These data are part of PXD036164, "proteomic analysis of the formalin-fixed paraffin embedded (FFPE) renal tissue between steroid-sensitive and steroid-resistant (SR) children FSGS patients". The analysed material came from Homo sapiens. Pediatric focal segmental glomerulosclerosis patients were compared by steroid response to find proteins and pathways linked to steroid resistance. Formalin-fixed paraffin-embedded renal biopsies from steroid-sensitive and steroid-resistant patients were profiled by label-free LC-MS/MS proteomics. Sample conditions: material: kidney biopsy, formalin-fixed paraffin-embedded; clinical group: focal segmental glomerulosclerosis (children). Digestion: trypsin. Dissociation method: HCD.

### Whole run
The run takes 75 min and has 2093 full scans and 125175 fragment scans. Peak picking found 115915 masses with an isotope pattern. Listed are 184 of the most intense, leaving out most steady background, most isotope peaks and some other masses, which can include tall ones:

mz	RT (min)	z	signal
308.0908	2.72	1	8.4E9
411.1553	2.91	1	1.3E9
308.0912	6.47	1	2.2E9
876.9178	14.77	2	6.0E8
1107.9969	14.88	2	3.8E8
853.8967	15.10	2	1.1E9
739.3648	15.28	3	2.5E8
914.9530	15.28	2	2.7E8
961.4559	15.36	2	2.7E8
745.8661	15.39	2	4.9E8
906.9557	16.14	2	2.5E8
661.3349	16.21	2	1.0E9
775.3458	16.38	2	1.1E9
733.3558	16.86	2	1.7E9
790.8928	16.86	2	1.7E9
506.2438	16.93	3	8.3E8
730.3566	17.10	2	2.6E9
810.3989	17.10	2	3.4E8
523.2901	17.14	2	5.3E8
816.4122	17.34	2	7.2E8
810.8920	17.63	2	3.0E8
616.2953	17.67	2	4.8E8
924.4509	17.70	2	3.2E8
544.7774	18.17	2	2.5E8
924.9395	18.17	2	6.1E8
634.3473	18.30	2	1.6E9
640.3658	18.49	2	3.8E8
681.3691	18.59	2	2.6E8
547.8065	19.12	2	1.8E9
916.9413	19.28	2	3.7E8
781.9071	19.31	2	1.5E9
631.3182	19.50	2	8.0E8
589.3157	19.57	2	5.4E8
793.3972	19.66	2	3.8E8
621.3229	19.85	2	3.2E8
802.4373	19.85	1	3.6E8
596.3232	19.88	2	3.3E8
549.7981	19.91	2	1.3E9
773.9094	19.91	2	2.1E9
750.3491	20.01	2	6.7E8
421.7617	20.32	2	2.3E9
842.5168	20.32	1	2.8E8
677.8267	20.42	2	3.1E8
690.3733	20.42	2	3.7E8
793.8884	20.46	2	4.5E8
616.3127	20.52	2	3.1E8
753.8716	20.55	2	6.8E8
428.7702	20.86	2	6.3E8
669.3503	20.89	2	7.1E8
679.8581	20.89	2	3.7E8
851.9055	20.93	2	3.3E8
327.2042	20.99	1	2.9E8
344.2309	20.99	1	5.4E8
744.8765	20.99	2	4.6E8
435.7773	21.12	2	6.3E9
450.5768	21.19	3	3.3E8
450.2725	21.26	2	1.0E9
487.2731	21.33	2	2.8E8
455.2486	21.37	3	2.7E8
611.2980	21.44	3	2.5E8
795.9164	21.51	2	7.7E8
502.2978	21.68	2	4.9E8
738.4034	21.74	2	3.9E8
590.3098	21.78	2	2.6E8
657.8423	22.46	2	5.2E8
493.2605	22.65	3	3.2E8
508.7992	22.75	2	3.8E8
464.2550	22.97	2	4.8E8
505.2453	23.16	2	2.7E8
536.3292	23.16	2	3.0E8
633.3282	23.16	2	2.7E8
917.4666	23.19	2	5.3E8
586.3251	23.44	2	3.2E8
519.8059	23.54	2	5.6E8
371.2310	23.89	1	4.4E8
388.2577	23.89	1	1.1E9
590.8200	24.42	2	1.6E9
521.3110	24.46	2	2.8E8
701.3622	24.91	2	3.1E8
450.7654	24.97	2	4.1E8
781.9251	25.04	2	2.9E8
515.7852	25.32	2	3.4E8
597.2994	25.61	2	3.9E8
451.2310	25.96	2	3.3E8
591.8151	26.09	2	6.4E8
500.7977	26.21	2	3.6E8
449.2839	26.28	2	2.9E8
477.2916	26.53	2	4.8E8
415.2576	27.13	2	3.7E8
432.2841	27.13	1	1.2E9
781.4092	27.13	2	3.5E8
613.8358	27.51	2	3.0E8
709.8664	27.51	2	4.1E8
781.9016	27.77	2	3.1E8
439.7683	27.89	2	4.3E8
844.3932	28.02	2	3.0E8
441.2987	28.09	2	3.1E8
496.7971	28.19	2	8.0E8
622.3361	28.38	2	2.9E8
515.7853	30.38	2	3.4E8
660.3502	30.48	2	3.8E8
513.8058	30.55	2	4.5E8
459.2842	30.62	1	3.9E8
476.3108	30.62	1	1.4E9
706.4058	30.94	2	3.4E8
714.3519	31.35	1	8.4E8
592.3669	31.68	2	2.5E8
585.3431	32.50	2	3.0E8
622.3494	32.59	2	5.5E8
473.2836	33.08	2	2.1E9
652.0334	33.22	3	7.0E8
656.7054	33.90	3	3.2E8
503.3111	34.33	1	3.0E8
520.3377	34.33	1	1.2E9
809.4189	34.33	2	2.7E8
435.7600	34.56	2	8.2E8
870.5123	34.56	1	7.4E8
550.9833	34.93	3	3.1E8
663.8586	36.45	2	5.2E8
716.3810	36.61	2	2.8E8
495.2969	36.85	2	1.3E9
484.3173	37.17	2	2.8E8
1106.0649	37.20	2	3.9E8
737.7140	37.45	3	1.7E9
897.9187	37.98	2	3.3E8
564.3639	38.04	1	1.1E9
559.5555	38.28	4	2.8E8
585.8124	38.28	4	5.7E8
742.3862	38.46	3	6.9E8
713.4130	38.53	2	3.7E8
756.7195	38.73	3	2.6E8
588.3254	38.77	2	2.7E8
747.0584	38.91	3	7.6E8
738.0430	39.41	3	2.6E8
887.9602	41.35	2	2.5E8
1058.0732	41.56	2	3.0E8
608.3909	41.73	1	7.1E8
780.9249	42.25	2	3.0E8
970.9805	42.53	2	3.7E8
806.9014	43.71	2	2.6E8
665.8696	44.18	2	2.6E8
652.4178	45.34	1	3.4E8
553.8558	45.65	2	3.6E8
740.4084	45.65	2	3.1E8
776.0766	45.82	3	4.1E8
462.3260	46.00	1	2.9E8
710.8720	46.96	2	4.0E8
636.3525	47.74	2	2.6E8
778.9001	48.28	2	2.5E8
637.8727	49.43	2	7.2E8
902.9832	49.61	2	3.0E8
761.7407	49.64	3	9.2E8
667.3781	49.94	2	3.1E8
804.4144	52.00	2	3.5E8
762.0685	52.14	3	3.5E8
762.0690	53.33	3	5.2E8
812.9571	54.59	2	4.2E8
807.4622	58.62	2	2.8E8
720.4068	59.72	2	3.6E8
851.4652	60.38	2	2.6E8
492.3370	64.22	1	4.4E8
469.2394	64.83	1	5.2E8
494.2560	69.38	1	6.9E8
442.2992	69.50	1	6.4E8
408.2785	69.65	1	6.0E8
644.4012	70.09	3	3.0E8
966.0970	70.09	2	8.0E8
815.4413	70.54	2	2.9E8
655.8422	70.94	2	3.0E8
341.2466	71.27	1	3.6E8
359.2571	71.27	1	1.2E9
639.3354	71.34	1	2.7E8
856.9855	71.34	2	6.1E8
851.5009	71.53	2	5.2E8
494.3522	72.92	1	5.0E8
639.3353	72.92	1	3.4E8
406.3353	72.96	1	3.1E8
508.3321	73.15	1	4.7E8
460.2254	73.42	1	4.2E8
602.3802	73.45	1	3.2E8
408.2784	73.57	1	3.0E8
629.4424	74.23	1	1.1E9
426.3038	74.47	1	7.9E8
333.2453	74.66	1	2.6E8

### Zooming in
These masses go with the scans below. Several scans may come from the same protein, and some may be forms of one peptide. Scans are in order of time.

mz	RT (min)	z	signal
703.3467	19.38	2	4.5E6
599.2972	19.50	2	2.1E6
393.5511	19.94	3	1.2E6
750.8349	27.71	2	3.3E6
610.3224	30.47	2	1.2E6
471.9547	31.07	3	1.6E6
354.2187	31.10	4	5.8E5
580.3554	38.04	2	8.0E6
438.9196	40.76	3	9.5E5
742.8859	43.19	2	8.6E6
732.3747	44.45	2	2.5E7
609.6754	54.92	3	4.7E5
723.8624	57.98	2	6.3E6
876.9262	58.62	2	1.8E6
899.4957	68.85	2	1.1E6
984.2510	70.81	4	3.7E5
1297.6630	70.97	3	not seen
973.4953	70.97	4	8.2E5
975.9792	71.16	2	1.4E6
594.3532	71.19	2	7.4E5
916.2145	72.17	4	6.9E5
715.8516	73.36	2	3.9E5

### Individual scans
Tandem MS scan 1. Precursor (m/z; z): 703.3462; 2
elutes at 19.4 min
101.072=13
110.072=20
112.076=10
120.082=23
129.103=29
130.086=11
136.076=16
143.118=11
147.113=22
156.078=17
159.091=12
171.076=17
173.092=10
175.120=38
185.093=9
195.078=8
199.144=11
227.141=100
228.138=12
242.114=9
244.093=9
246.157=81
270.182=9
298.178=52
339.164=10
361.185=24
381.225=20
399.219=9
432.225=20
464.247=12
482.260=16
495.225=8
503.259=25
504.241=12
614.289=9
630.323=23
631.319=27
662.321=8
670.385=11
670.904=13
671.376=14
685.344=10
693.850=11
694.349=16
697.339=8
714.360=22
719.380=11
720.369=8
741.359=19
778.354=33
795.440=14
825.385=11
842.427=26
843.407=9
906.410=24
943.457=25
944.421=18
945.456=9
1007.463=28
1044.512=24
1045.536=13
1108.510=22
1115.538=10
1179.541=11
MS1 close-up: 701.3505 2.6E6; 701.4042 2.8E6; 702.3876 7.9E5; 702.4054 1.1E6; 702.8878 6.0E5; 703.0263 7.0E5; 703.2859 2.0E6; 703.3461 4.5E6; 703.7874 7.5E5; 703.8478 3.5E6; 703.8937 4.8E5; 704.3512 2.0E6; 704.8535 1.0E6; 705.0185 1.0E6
Peak labels: 227.14: b(2)+, 246.16: y(2)+, 298.18: b(3)+, 175.12: y(1)+, 778.35: y(7)+, 1007.46: y(9)+, 631.32: y(6)+, 503.26: y(5)+, 361.19: y(3)+, 1044.51: y(10)-CH4SO+, 906.41: y(8)+, 714.36: y(7)-CH4SO+, 1108.51: y(10)+, 432.23: y(4)+, 482.26: b(5)-H2O+, 101.07: Imm-Q, 504.24: y(9)++, 199.14: a(2)+, 1179.54: y(11)+, 173.09: internal AT, 270.18: a(3)+, 614.29: y(6)-NH3+, 495.23: y(9)-H2O++
Interpretation: (+27.99)-VVATTQM(+15.99)QAADAR
Reliability: high
Protein: Aminopeptidase N (ANPEP, P15144)

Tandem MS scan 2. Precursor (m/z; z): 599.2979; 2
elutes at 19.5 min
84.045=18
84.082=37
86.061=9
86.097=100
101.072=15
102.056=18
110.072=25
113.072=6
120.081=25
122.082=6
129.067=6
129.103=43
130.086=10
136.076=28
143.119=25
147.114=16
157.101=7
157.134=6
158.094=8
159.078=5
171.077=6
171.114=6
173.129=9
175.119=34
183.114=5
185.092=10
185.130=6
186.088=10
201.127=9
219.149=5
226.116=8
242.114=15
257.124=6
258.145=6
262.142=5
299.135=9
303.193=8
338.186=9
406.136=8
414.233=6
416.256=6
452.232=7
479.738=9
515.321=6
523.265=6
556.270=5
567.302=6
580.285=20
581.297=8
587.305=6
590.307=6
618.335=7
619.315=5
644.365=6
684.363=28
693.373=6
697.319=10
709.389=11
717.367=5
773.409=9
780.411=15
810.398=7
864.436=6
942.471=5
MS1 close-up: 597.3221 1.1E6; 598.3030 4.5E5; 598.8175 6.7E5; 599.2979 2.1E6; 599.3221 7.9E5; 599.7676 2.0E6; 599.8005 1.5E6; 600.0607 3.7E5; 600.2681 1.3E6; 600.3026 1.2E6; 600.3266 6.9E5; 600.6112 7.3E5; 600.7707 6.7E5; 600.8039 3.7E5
Peak labels: 86.10: Imm-L/I, 129.10: y(1)-H2O+, 84.08: Imm-K-NH3, 684.36: y(6)+, 84.05: Imm-Q-NH3, 147.11: y(1)+, 101.07: Imm-Q, 242.11: b(3)+, 130.09: y(1)-NH3+, 185.09: b(2)+, 299.14: b(4)+, 587.31: y(5)+, 262.14: y(2)+
Interpretation: (+27.99)-GVGGSQPPDIDK
Reliability: high
Protein: Aminopeptidase N (ANPEP, P15144)

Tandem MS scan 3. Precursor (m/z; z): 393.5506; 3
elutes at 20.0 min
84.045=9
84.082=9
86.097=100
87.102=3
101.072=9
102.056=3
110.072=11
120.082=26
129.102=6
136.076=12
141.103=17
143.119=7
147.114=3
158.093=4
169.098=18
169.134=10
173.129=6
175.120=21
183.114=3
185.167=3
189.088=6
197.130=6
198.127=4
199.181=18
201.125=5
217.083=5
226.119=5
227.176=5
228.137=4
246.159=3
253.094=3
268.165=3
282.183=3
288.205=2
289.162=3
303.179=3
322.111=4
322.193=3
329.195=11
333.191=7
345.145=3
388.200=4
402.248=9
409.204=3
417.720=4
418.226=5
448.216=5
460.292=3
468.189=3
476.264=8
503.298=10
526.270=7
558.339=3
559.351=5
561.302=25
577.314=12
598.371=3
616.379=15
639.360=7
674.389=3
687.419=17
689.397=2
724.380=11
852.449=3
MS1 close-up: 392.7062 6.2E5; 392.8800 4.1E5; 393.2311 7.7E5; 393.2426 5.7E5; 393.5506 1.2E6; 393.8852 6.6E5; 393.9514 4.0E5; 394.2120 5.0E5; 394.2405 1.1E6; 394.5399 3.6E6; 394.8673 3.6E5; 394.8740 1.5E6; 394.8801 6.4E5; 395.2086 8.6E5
Peak labels: nothing assigned
Interpretation: no peptide assigned

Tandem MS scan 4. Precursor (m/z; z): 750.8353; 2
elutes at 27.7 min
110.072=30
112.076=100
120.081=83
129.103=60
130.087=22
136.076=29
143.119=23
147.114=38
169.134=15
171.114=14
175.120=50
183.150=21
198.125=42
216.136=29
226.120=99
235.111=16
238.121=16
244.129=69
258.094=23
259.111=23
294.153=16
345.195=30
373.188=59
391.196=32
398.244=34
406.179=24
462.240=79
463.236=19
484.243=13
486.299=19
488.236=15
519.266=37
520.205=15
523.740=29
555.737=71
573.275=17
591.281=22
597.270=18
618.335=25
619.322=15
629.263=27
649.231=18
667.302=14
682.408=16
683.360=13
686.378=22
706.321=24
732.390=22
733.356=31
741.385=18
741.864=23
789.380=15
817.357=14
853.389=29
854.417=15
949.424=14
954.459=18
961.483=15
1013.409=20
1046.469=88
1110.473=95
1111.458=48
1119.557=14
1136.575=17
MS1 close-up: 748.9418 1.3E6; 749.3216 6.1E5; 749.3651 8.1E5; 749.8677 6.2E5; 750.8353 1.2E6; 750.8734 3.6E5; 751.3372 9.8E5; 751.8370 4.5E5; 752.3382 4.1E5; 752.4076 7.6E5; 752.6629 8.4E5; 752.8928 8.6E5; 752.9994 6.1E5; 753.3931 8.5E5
Peak labels: 226.12: b(2)-H2O+, 1110.47: y(9)+, 1046.47: y(9)-CH4SO+, 120.08: Imm-F, 462.24: y(4)+, 555.74: y(9)++, 244.13: b(2)+, 129.10: a(1)+, 373.19: b(3)-H2O+, 147.11: y(1)+, 398.24: y(4)-CH4SO+, 391.20: b(3)+, 216.14: a(2)+, 853.39: y(7)+, 523.74: y(9)-CH4SO++, 629.26: y(10)++, 706.32: y(6)+, 591.28: y(5)+, 130.09: y(1)-NH3+, 1013.41: y(8)+, 597.27: y(10)-CH4SO++, 649.23: internal PC(+57.02)FDE, 573.28: y(5)-H2O+, 294.15: y(2)+, 789.38: y(7)-CH4SO+, 520.21: b(8)++
Interpretation: K(+27.99)SFPC(+57.02)FDEPAM(+15.99)K
Reliability: high
Protein: Aminopeptidase N (ANPEP, P15144)

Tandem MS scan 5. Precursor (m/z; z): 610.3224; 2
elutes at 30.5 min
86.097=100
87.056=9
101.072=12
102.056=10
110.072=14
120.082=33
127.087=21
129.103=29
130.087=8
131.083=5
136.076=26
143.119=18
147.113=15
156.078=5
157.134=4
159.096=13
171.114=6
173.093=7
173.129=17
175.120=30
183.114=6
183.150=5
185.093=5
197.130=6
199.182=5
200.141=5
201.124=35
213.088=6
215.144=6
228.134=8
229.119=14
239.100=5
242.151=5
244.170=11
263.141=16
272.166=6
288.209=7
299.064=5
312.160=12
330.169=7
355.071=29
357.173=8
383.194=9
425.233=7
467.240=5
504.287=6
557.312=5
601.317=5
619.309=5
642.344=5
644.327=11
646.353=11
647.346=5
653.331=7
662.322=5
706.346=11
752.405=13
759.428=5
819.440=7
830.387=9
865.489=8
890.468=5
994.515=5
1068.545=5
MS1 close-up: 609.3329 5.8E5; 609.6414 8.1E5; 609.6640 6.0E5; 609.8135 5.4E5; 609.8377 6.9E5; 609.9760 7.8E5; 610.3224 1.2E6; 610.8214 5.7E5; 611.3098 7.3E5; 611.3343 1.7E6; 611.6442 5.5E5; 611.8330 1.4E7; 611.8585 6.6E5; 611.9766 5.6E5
Peak labels: 86.10: Imm-L/I, 201.12: a(2)+, 129.10: y(1)-H2O+, 147.11: y(1)+, 229.12: b(2)+, 312.16: b(3)-H2O+, 244.17: y(2)+, 706.35: y(6)+, 383.19: b(4)-H2O+, 130.09: y(1)-NH3+, 819.44: y(7)+, 330.17: b(3)+, 504.29: y(4)+, 642.34: y(6)-CH4SO+, 601.32: b(6)+, 619.31: y(5)+, 890.47: y(8)+
Interpretation: DLTALSN(+0.98)M(+15.99)LPK
Reliability: moderate
Lower-ranked matches: DLTALSN(+0.98)MLP(+15.99)K (very low)
Protein: Aminopeptidase N (ANPEP, P15144)

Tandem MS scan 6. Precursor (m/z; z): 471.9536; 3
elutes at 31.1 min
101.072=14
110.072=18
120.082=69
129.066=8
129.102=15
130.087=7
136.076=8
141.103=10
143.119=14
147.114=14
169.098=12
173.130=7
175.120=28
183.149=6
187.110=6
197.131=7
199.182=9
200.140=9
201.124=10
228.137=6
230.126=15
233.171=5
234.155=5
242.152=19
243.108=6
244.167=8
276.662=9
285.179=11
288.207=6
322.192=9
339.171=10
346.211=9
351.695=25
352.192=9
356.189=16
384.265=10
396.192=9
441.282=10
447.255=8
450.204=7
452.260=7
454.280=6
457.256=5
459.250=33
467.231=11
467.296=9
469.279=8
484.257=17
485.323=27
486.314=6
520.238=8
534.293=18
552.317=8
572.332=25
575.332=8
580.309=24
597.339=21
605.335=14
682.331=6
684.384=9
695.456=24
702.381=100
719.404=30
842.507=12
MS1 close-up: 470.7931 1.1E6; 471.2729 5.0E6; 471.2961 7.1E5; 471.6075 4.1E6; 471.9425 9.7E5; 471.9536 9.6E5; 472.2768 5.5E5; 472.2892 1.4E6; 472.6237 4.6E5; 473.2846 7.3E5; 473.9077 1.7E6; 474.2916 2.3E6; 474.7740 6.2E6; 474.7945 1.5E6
Peak labels: 702.38: y(5)-NH3+, 120.08: Imm-F, 459.25: y(3)+, 719.40: y(5)+, 175.12: y(1)+, 572.33: y(4)+, 351.70: y(5)-NH3++, 695.46: b(6)+, 110.07: Imm-H, 230.13: y(3)++, 101.07: Imm-Q, 842.51: b(7)+, 384.27: b(3)+, 201.12: internal VT, 322.19: y(2)+, 467.30: b(4)-H2O+, 200.14: internal QV-CO, 173.13: internal VT-CO, 228.14: internal QV, 234.16: b(4)-H2O++
Interpretation: K(+28.03)QVTPLFIHFR
Reliability: low
Protein: Aminopeptidase N (ANPEP, P15144), if the peptide is right

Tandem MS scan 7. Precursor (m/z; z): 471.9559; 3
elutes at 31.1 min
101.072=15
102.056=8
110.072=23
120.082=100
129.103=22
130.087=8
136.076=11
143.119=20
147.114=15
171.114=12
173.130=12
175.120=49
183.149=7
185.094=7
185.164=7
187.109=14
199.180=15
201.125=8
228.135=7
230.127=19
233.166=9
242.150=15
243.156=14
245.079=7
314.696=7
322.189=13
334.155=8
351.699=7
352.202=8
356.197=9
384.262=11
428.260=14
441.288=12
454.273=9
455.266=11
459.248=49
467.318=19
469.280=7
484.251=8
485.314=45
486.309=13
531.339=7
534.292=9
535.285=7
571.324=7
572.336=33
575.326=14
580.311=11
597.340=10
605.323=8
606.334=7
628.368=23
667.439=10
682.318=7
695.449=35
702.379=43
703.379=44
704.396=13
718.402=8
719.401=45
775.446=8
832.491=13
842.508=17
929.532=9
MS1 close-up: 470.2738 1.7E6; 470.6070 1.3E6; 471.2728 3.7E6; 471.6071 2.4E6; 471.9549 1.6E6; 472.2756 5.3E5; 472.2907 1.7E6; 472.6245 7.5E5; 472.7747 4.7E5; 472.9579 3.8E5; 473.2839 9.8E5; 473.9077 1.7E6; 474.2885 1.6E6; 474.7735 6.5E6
Peak labels: 120.08: Imm-F, 459.25: y(3)+, 175.12: y(1)+, 485.31: b(4)+, 719.40: y(5)+, 702.38: y(5)-NH3+, 695.45: b(6)+, 572.34: y(4)+, 110.07: Imm-H, 230.13: y(3)++, 842.51: b(7)+, 101.07: Imm-Q, 243.16: b(4)++, 322.19: y(2)+, 832.49: y(6)+, 173.13: internal VT-CO, 384.26: b(3)+, 929.53: y(7)+, 201.13: internal VT, 228.14: internal QV
Interpretation: K(+28.03)QVTPLFIHFR
Reliability: very low
Lower-ranked matches: (+28.03)-KQVTPLFIHFR (very low)
Protein: Aminopeptidase N (ANPEP, P15144), if the peptide is right

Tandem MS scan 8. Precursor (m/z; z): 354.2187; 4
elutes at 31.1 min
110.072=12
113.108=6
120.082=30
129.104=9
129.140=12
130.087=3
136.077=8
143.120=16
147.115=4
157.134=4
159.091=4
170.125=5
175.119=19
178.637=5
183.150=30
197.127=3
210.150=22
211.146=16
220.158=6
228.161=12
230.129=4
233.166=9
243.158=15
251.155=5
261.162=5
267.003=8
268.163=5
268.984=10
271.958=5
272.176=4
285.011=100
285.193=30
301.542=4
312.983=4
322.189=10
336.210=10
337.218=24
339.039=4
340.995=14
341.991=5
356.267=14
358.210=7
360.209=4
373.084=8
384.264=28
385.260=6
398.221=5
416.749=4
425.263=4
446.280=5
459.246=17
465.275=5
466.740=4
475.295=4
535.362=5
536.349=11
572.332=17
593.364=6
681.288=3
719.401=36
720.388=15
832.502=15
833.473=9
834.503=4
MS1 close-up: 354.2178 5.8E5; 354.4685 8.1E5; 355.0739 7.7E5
Peak labels: 719.40: y(5)+, 285.19: b(2)+, 120.08: Imm-F, 384.26: b(3)+, 175.12: y(1)+, 572.33: y(4)+, 459.25: y(3)+, 243.16: b(4)++, 356.27: a(3)+, 129.14: a(1)+, 110.07: Imm-H, 322.19: y(2)+, 465.28: y(7)++, 398.22: internal FIH, 268.16: b(2)-NH3+, 230.13: y(3)++, 360.21: y(5)++, 416.75: y(6)++
Interpretation: K(+28.03)QVTPLFIHFR
Reliability: moderate
Protein: Aminopeptidase N (ANPEP, P15144), if the peptide is right

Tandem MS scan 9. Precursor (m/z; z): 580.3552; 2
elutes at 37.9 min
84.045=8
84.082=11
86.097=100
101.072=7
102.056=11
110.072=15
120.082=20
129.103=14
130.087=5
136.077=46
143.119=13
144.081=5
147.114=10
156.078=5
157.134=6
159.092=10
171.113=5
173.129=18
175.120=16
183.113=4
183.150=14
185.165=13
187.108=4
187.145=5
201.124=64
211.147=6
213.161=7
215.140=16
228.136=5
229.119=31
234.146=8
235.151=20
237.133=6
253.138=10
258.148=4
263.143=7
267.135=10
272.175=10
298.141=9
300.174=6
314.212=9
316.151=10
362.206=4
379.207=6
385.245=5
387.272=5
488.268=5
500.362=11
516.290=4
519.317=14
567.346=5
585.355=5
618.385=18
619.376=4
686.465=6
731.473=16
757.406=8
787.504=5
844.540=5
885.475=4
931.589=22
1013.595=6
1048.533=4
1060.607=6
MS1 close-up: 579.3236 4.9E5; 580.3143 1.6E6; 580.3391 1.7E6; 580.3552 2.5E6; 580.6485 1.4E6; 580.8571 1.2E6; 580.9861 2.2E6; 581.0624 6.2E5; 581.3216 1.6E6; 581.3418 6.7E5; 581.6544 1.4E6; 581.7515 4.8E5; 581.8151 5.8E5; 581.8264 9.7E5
Peak labels: 86.10: Imm-L/I, 201.12: a(2)+, 229.12: b(2)+, 931.59: y(9)+, 618.39: y(6)+, 731.47: y(7)+, 129.10: y(1)-H2O+, 519.32: y(5)+, 185.17: internal LV-CO, 102.06: Imm-E, 84.08: Imm-K-NH3, 316.15: b(3)+, 147.11: y(1)+, 314.21: internal SLL, 298.14: b(3)-H2O+, 84.05: Imm-E-H2O, 234.15: y(2)+, 213.16: internal LV, 1013.60: b(10)+, 130.09: y(1)-NH3+, 385.25: internal LVTA
Interpretation: VESLLVTAISK
Reliability: very high
Protein: ATP-dependent RNA helicase DHX15 (DHX15, O43143)

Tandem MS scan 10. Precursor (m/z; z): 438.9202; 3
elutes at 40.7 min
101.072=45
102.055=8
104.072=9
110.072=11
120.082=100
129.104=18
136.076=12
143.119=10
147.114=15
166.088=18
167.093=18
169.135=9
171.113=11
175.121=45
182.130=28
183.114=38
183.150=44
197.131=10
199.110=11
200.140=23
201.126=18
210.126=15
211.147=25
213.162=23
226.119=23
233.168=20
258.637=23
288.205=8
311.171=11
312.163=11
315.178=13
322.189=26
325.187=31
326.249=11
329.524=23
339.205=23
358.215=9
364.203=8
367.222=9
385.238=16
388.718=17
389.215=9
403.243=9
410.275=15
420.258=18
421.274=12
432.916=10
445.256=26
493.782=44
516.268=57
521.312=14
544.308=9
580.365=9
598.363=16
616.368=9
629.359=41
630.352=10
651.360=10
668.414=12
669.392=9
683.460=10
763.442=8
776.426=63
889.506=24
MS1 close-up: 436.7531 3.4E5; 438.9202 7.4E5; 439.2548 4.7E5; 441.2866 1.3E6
Peak labels: 120.08: Imm-F, 776.43: y(5)+, 516.27: y(3)+, 175.12: y(1)+, 101.07: a(1)+, 493.78: y(7)++, 629.36: y(4)+, 183.11: internal VT-H2O, 322.19: y(2)+, 445.26: y(6)++, 889.51: y(6)+, 200.14: a(2)+, 329.52: y(7)+++, 258.64: y(3)++, 201.13: internal VT, 388.72: y(5)++, 210.13: b(2)-H2O+, 521.31: b(5)-H2O+, 315.18: y(4)++, 110.07: Imm-H, 199.11: internal TP, 171.11: internal TP-CO, 311.17: b(3)-H2O+, 432.92: parent-H2O+++, 358.22: internal PLF, 544.31: y(8)++
Interpretation: QVTPLFIH(+57.02)FR
Reliability: high
Protein: Aminopeptidase N (ANPEP, P15144)

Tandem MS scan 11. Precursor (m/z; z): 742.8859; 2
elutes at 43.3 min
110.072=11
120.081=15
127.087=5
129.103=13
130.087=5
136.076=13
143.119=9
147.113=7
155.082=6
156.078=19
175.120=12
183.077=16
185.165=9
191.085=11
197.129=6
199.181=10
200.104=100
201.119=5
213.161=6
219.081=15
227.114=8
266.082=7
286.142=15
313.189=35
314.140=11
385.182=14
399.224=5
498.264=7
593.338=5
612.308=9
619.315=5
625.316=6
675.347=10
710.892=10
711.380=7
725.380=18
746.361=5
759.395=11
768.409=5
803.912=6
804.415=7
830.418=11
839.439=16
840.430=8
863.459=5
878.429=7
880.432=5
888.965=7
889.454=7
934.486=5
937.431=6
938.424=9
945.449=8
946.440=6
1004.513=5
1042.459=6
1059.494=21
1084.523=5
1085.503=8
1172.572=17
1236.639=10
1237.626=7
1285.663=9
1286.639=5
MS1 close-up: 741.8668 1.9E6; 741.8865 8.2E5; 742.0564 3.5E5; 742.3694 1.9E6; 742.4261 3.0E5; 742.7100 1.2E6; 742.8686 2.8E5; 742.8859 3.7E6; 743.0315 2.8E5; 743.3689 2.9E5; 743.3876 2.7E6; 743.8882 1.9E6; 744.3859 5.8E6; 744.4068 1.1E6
Peak labels: 200.10: b(2)+, 313.19: b(3)+, 1059.49: y(10)+, 156.08: y(1)+, 1172.57: y(11)+, 183.08: b(2)-NH3+, 120.08: Imm-F, 385.18: y(4)+, 314.14: y(3)+, 110.07: Imm-H, 830.42: y(8)+, 1285.66: y(12)+, 612.31: y(6)+, 227.11: y(2)+, 945.45: y(9)+, 498.26: y(5)+, 1042.46: y(10)-NH3+
Interpretation: AQIINDAFNLASAH
Reliability: very high
Protein: Aminopeptidase N (ANPEP, P15144)

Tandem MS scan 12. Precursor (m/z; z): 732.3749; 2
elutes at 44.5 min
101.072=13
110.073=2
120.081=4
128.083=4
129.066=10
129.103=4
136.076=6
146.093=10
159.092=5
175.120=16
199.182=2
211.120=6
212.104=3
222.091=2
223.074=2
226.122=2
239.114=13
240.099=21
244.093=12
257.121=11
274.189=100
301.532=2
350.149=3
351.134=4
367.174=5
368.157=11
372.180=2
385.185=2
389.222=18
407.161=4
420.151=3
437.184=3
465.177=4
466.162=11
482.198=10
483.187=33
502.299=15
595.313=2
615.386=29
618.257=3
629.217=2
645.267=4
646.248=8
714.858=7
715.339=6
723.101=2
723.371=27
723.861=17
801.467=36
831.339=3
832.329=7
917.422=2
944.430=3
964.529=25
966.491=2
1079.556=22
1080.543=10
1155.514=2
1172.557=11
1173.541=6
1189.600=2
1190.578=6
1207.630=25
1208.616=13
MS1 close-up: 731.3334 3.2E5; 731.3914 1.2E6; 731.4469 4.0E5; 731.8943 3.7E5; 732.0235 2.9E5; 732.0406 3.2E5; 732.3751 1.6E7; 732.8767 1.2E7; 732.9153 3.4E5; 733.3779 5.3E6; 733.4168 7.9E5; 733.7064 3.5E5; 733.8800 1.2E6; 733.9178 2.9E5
Peak labels: 274.19: y(2)+, 801.47: y(6)+, 483.19: b(4)-NH3+, 615.39: y(5)+, 723.37: parent-H2O++, 964.53: y(7)+, 1207.63: y(9)+, 1079.56: y(8)+, 240.10: b(2)-NH3+, 389.22: y(3)+, 723.86: parent-NH3++, 175.12: y(1)+, 502.30: y(4)+, 239.11: b(2)-H2O+, 101.07: a(1)+, 244.09: internal QD, 1172.56: b(9)-H2O+, 368.16: b(3)-NH3+, 482.20: b(4)-H2O+, 646.25: b(5)-NH3+, 832.33: b(6)-NH3+, 1190.58: y(9)-NH3+, 136.08: Imm-Y, 1173.54: b(9)-NH3+, 159.09: Imm-W, 367.17: b(3)-H2O+, 465.18: internal DYW, 645.27: b(5)-H2O+, 407.16: internal QDY, 831.34: b(6)-H2O+, 944.43: b(7)-H2O+, 350.15: internal YW, 1189.60: y(9)-H2O+, 385.19: b(3)+, 595.31: y(9)-H2O++
Interpretation: QQQDYWLIDVR
Reliability: very high
Protein: Aminopeptidase N (ANPEP, P15144)

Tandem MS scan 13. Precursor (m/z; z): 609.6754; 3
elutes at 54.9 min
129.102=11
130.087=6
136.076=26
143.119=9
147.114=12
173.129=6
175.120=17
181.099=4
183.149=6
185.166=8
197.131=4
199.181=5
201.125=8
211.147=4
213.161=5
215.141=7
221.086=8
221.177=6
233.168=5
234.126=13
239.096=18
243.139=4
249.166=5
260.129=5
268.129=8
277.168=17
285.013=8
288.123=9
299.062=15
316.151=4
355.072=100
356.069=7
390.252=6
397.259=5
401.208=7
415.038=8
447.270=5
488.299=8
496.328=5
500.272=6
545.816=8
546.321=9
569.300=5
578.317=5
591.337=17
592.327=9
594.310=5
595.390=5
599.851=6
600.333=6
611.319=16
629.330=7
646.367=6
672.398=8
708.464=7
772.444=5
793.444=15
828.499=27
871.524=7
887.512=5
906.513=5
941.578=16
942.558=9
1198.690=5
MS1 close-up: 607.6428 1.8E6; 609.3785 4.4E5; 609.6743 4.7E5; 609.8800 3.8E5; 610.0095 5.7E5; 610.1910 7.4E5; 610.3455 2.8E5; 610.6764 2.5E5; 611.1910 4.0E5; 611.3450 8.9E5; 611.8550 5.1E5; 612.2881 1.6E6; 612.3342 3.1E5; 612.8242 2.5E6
Peak labels: 136.08: Imm-Y, 591.34: y(10)-NH3++, 611.32: b(5)-H2O+, 147.11: y(1)+, 129.10: y(1)-H2O+, 288.12: b(2)+, 629.33: b(5)+, 871.52: y(7)+, 708.46: y(6)+, 401.21: b(3)+, 130.09: y(1)-NH3+, 599.85: y(10)++, 500.27: b(4)+, 595.39: y(5)+, 260.13: a(2)+, 397.26: y(3)+, 1198.69: y(10)+, 496.33: y(4)+
Interpretation: (+57.02)-TELVEPTEYLVVHLK
Reliability: moderate
Lower-ranked matches: TE(+57.02)LVEPTEYLVVHLK (very low)
Protein: Aminopeptidase N (ANPEP, P15144), if the peptide is right

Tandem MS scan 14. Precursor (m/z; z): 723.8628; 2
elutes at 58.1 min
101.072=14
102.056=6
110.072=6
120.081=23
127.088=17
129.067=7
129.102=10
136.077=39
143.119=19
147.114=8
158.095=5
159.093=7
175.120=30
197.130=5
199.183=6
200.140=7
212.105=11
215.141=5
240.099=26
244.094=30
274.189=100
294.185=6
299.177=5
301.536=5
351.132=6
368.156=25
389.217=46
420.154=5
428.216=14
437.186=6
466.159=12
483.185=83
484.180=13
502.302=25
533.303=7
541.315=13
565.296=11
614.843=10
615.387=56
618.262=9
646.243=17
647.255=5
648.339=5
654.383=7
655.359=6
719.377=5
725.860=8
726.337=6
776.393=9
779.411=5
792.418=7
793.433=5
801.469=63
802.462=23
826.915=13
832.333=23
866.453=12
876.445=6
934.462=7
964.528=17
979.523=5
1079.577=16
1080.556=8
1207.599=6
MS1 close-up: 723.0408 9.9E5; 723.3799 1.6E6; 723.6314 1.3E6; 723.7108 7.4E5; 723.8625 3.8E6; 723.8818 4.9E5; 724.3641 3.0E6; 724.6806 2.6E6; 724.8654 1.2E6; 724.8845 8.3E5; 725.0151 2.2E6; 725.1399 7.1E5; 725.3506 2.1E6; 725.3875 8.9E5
Against scan 12, this peptide measures about 17.02 Da lighter. The peaks in common include scan 12's y(1)+, y(2)+, y(3)+, y(4)+, y(5)+, y(6)+ and y(7)+. Moved by the same mass: scan 12's b(3)+ to 368.16.
Peak labels: 274.19: y(2)+, 483.19: b(4)+, 801.47: y(6)+, 615.39: y(5)+, 389.22: y(3)+, 136.08: Imm-Y, 175.12: y(1)+, 244.09: internal QD, 240.10: b(2)+, 368.16: b(3)+, 502.30: y(4)+, 832.33: b(6)+, 646.24: b(5)+, 964.53: y(7)+, 101.07: Imm-Q, 466.16: b(4)-NH3+, 212.11: a(2)+, 159.09: Imm-W, 351.13: b(3)-NH3+, 1207.60: y(9)+, 158.10: y(1)-NH3+
Interpretation: (-17.03)-QQQDYWLIDVR
Reliability: very high
Protein: Aminopeptidase N (ANPEP, P15144)

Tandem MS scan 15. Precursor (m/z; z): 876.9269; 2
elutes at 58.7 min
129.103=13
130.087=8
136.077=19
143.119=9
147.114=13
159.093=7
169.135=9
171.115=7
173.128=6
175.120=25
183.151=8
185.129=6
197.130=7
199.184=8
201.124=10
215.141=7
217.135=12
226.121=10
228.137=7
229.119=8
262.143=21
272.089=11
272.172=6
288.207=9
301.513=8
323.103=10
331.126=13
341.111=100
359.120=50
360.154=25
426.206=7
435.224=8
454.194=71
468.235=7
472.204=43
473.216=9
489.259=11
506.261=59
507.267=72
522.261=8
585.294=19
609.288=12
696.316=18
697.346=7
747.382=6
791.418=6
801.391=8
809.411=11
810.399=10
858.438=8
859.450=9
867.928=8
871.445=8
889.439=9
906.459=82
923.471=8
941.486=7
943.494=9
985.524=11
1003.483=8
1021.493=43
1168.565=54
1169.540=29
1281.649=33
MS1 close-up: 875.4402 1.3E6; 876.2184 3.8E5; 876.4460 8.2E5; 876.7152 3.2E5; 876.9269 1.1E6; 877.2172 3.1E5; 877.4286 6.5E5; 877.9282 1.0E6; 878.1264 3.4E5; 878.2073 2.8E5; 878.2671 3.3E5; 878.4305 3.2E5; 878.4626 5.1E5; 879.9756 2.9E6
Peak labels: 341.11: b(3)-H2O+, 906.46: y(9)+, 454.19: b(4)-H2O+, 1168.57: y(11)+, 359.12: b(3)+, 472.20: b(4)+, 1021.49: y(10)+, 1281.65: y(12)+, 585.29: b(5)+, 696.32: y(7)+, 331.13: a(3)+, 129.10: y(1)-H2O+, 147.11: y(1)+, 609.29: y(6)+, 272.09: b(2)+, 809.41: y(8)+, 201.12: internal SL, 889.44: y(9)-NH3+, 130.09: y(1)-NH3+, 522.26: y(5)+, 1003.48: y(10)-H2O+, 435.22: y(4)+, 867.93: parent-H2O++
Interpretation: (+27.99)-ENSLLFDPLSSSSSNK
Reliability: high
Protein: Aminopeptidase N (ANPEP, P15144)

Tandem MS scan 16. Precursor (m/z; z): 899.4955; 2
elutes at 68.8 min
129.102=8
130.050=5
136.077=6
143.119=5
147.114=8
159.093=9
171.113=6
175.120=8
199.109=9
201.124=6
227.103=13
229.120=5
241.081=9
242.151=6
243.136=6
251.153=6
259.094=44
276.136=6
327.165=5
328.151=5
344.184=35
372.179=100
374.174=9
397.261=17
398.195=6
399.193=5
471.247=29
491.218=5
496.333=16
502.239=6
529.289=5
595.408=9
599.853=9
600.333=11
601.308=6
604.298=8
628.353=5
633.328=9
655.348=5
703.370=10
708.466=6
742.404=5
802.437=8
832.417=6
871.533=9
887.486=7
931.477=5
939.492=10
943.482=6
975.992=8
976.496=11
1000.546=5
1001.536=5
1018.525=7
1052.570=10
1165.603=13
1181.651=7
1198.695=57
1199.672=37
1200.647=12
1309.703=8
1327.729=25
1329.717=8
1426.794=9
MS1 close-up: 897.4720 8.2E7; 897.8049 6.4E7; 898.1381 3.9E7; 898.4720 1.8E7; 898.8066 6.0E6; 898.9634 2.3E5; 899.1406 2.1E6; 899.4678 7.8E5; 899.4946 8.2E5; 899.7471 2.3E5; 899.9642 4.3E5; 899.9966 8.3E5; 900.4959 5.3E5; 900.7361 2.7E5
Peak labels: 372.18: b(3)+, 1198.70: y(10)+, 259.09: b(2)+, 344.18: a(3)+, 471.25: b(4)+, 1327.73: y(11)+, 397.26: y(3)+, 496.33: y(4)+, 227.10: internal EP, 703.37: internal PTEYLV, 199.11: internal PT, 241.08: b(2)-H2O+, 871.53: y(7)+, 1426.79: y(12)+, 599.85: y(10)++, 147.11: y(1)+, 129.10: y(1)-H2O+, 604.30: internal PTEYL, 1309.70: y(11)-H2O+, 1181.65: y(10)-NH3+, 171.11: internal PT-CO, 243.14: internal EL, 136.08: Imm-Y, 251.15: internal HL, 708.47: y(6)+, 201.12: internal VE-CO, 655.35: y(11)-H2O++, 229.12: internal VE, 328.15: internal EPT, 491.22: internal PTEY, 130.05: b(1)+
Interpretation: (+27.99)-TELVEPTEYLVVHLK
Reliability: high
Protein: Aminopeptidase N (ANPEP, P15144)

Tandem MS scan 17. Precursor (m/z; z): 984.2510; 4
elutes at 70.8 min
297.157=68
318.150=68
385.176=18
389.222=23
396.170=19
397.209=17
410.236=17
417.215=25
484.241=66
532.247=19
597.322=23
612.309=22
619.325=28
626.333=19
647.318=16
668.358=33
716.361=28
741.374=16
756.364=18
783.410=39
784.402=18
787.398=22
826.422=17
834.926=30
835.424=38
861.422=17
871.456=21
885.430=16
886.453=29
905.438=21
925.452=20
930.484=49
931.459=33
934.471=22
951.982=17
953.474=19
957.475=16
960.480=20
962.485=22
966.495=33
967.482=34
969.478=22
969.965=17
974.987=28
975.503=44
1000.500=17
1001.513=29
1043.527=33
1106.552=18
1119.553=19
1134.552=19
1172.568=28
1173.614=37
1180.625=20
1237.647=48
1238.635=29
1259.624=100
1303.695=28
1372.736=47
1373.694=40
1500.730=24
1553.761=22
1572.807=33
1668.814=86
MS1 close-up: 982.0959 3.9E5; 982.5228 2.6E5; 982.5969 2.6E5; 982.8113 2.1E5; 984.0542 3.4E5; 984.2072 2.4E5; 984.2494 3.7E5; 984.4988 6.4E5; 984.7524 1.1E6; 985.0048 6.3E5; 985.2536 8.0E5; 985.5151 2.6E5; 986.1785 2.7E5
Peak labels: 1259.62: y(11)+, 318.15: b(3)+, 297.16: internal PAQ, 484.24: y(4)+, 835.42: y(15)++ isotope, 668.36: y(6)+, 1043.53: y(9)+, 834.93: y(15)++, 716.36: b(7)+, 1172.57: y(10)+, 417.22: b(4)+, 1500.73: y(13)+, 597.32: y(5)+, 389.22: a(4)+, 969.48: b(19)++, 787.40: b(8)+, 1553.76: b(15)+, 960.48: b(19)-H2O++, 532.25: b(5)+, 397.21: y(3)+, 861.42: b(17)++, 826.42: y(15)-NH3++, 410.24: internal PAQI
Interpretation: VM(+15.99)AVDALASSH(+57.02)PLSTPASEINTPAQISELFDAISYSK
Reliability: very low
Protein: Aminopeptidase N (ANPEP, P15144), if the peptide is right

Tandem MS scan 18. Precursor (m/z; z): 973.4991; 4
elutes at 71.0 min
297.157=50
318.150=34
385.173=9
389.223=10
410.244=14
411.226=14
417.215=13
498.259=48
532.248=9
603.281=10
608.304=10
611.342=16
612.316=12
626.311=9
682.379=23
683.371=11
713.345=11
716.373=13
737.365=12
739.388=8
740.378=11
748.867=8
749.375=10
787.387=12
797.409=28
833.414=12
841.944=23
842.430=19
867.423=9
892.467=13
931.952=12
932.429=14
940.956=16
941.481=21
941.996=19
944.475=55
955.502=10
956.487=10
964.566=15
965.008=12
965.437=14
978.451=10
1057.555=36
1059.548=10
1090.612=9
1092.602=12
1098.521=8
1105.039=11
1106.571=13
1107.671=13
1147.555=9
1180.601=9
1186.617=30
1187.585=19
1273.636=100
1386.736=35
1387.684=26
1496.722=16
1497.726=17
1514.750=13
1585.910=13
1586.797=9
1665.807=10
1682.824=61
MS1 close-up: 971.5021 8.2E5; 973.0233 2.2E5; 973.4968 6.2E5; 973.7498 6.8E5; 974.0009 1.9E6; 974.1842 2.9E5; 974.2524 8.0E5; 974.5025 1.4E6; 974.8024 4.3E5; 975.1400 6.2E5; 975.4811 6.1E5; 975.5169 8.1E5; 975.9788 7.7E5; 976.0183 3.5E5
Peak labels: nothing assigned
Interpretation: unknown

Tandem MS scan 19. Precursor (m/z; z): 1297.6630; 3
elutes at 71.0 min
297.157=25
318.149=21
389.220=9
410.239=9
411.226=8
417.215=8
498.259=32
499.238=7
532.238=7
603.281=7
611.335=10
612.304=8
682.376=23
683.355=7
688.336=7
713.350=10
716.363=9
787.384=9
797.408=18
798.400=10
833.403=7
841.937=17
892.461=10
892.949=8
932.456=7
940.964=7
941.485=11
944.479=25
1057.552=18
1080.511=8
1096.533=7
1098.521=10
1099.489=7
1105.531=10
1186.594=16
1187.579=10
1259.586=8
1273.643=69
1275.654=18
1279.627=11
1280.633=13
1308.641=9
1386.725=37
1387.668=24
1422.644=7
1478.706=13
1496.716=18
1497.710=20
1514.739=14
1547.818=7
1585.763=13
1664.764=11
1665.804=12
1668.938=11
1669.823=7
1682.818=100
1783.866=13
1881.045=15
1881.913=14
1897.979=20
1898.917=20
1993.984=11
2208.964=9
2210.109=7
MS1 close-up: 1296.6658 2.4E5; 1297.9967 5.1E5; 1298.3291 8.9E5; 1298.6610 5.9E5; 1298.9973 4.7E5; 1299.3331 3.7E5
Peak labels: nothing assigned
Interpretation: no reliable match

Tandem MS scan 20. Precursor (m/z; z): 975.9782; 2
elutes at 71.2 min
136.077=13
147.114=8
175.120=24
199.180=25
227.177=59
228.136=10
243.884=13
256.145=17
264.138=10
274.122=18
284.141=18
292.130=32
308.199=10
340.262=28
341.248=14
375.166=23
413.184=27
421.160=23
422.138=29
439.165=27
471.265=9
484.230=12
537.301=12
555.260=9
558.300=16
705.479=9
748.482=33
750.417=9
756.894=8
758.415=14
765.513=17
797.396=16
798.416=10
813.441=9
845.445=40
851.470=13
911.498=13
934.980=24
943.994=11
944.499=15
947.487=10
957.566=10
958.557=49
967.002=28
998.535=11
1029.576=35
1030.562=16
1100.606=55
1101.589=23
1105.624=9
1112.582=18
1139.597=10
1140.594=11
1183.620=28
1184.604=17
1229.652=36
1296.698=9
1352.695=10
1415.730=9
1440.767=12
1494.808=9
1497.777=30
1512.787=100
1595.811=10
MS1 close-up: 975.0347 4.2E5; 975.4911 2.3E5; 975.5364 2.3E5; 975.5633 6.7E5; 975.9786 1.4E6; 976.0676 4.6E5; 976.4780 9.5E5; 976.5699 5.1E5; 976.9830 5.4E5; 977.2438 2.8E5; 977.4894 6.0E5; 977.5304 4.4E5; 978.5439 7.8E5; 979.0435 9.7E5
Peak labels: nothing assigned
Interpretation: no reliable match

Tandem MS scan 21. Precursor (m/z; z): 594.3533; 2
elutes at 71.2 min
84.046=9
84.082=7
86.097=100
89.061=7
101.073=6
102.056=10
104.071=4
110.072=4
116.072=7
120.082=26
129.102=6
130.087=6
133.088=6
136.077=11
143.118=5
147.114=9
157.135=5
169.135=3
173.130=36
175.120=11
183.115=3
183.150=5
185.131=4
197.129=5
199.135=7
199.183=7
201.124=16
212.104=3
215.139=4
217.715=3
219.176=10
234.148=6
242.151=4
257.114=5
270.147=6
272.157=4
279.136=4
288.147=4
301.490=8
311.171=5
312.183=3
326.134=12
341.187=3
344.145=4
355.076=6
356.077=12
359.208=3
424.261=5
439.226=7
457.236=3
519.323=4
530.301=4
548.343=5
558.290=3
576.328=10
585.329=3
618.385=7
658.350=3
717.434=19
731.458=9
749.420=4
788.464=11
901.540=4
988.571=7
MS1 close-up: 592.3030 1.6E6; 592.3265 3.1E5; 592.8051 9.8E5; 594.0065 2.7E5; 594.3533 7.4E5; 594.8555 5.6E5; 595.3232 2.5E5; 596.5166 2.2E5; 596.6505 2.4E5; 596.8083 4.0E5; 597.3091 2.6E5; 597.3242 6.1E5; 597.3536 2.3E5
Against scan 9, the neutral mass is about 28.00 Da heavier. Recurring here: that scan's y(1)+, y(2)+, y(5)+, y(6)+ and y(7)+. Shifted by that mass: scan 9's b(2)+ to 257.11, b(3)+ to 344.15.
Peak labels: 86.10: Imm-L/I, 326.13: b(3)-H2O+, 102.06: Imm-E, 731.46: y(7)+, 147.11: y(1)+, 84.05: Imm-E-H2O, 84.08: Imm-K-NH3, 618.39: y(6)+, 439.23: b(4)-H2O+, 130.09: y(1)-NH3+, 129.10: y(1)-H2O+, 234.15: y(2)+, 257.11: b(2)+, 519.32: y(5)+, 344.15: b(3)+, 457.24: b(4)+
Interpretation: (+27.99)-VESLLVTAISK
Reliability: high
Protein: ATP-dependent RNA helicase DHX15 (DHX15, O43143)

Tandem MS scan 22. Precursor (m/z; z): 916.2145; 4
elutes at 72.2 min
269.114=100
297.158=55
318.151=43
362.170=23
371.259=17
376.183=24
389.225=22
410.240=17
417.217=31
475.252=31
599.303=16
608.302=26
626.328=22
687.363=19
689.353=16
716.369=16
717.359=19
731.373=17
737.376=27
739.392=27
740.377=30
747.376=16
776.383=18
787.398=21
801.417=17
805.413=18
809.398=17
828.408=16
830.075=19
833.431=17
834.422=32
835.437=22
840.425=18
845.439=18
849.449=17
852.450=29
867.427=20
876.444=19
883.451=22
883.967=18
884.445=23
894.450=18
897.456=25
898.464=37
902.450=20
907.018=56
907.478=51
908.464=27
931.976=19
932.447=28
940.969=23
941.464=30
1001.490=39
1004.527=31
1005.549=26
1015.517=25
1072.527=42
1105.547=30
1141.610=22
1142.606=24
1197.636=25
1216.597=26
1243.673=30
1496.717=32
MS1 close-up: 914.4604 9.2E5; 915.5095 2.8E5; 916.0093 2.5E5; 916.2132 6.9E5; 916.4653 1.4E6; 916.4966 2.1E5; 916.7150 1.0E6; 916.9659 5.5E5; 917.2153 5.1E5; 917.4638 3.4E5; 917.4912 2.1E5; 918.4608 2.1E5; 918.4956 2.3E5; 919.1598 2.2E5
Peak labels: 269.11: y(2)+, 297.16: internal PAQ, 318.15: b(3)+, 1496.72: b(15)+, 417.22: b(4)+, 941.46: b(19)++ isotope, 940.97: b(19)++, 389.23: a(4)+, 787.40: b(8)+, 867.43: b(18)-H2O++, 876.44: b(18)++, 410.24: internal PAQI, 828.41: y(7)+, 689.35: b(14)-H2O++, 716.37: b(7)+
Interpretation: VM(+15.99)AVDALASSHPLSTPASEINTPAQISELFDAISY
Reliability: high
Protein: Aminopeptidase N (ANPEP, P15144)

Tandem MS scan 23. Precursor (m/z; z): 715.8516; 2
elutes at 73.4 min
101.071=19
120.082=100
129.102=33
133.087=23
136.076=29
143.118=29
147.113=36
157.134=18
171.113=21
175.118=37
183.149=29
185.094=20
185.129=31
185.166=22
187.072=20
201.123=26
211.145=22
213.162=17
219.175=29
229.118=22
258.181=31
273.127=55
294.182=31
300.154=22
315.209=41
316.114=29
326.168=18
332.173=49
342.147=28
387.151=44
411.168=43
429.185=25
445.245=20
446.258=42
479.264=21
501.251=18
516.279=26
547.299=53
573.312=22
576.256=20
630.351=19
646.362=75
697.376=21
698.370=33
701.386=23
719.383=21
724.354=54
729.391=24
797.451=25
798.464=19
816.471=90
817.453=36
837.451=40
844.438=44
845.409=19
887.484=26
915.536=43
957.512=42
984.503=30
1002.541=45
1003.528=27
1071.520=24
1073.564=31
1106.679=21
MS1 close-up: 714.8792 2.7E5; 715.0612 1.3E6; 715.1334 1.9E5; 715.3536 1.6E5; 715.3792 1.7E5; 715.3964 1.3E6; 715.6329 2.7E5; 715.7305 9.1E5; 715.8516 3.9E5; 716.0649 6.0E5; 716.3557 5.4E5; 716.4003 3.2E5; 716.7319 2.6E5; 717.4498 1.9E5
Peak labels: 120.08: Imm-F, 273.13: b(2)+, 724.35: y(6)+, 147.11: y(1)+, 129.10: y(1)-H2O+, 294.18: y(2)+, 984.50: y(8)+, 342.15: b(3)-H2O+, 429.19: b(4)-H2O+, 576.26: b(5)-H2O+
Interpretation: (+27.99)-MLSSFLSEDVFK
Reliability: high
Protein: Aminopeptidase N (ANPEP, P15144)

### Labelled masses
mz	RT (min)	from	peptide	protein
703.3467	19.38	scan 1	(+27.99)-VVATTQM(+15.99)QAADAR	ANPEP
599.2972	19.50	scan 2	(+27.99)-GVGGSQPPDIDK	ANPEP
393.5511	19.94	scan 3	not assigned	-
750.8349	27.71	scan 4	K(+27.99)SFPC(+57.02)FDEPAM(+15.99)K	ANPEP
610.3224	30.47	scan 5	DLTALSN(+0.98)M(+15.99)LPK (site uncertain)	ANPEP
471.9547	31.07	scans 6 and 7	K(+28.03)QVTPLFIHFR (only a guess)	ANPEP, if the peptide is right
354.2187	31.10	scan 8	K(+28.03)QVTPLFIHFR (uncertain)	ANPEP, if the peptide is right
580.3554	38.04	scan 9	VESLLVTAISK	DHX15
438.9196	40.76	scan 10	QVTPLFIH(+57.02)FR	ANPEP
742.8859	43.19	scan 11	AQIINDAFNLASAH	ANPEP
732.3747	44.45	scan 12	QQQDYWLIDVR	ANPEP
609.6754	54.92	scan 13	(+57.02)-TELVEPTEYLVVHLK (uncertain)	ANPEP, if the peptide is right
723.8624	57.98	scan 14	(-17.03)-QQQDYWLIDVR	ANPEP
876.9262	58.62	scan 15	(+27.99)-ENSLLFDPLSSSSSNK	ANPEP
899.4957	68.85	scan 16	(+27.99)-TELVEPTEYLVVHLK	ANPEP
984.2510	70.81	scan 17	VM(+15.99)AVDALASSH(+57.02)PLSTPASEINTPAQISELFDAISYSK (only a guess)	ANPEP, if the peptide is right
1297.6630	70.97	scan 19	not assigned	-
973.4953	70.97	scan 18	not assigned	-
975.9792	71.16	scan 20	not assigned	-
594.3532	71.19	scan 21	(+27.99)-VESLLVTAISK	DHX15
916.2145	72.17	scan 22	VM(+15.99)AVDALASSHPLSTPASEINTPAQISELFDAISY	ANPEP
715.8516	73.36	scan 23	(+27.99)-MLSSFLSEDVFK	ANPEP

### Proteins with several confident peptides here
- Scans 1, 2, 4, 5, 10, 11, 12, 14, 15, 16, 22 and 23: 11 peptides of Aminopeptidase N (ANPEP, P15144). These scans cover residues 141-167, 206-230, 242-252, 364-379, 443-477, 486-497, 596-606, 659-672 and 725-734 of its 967 residues. Scans 6, 7, 8, 13 and 17 may belong here too.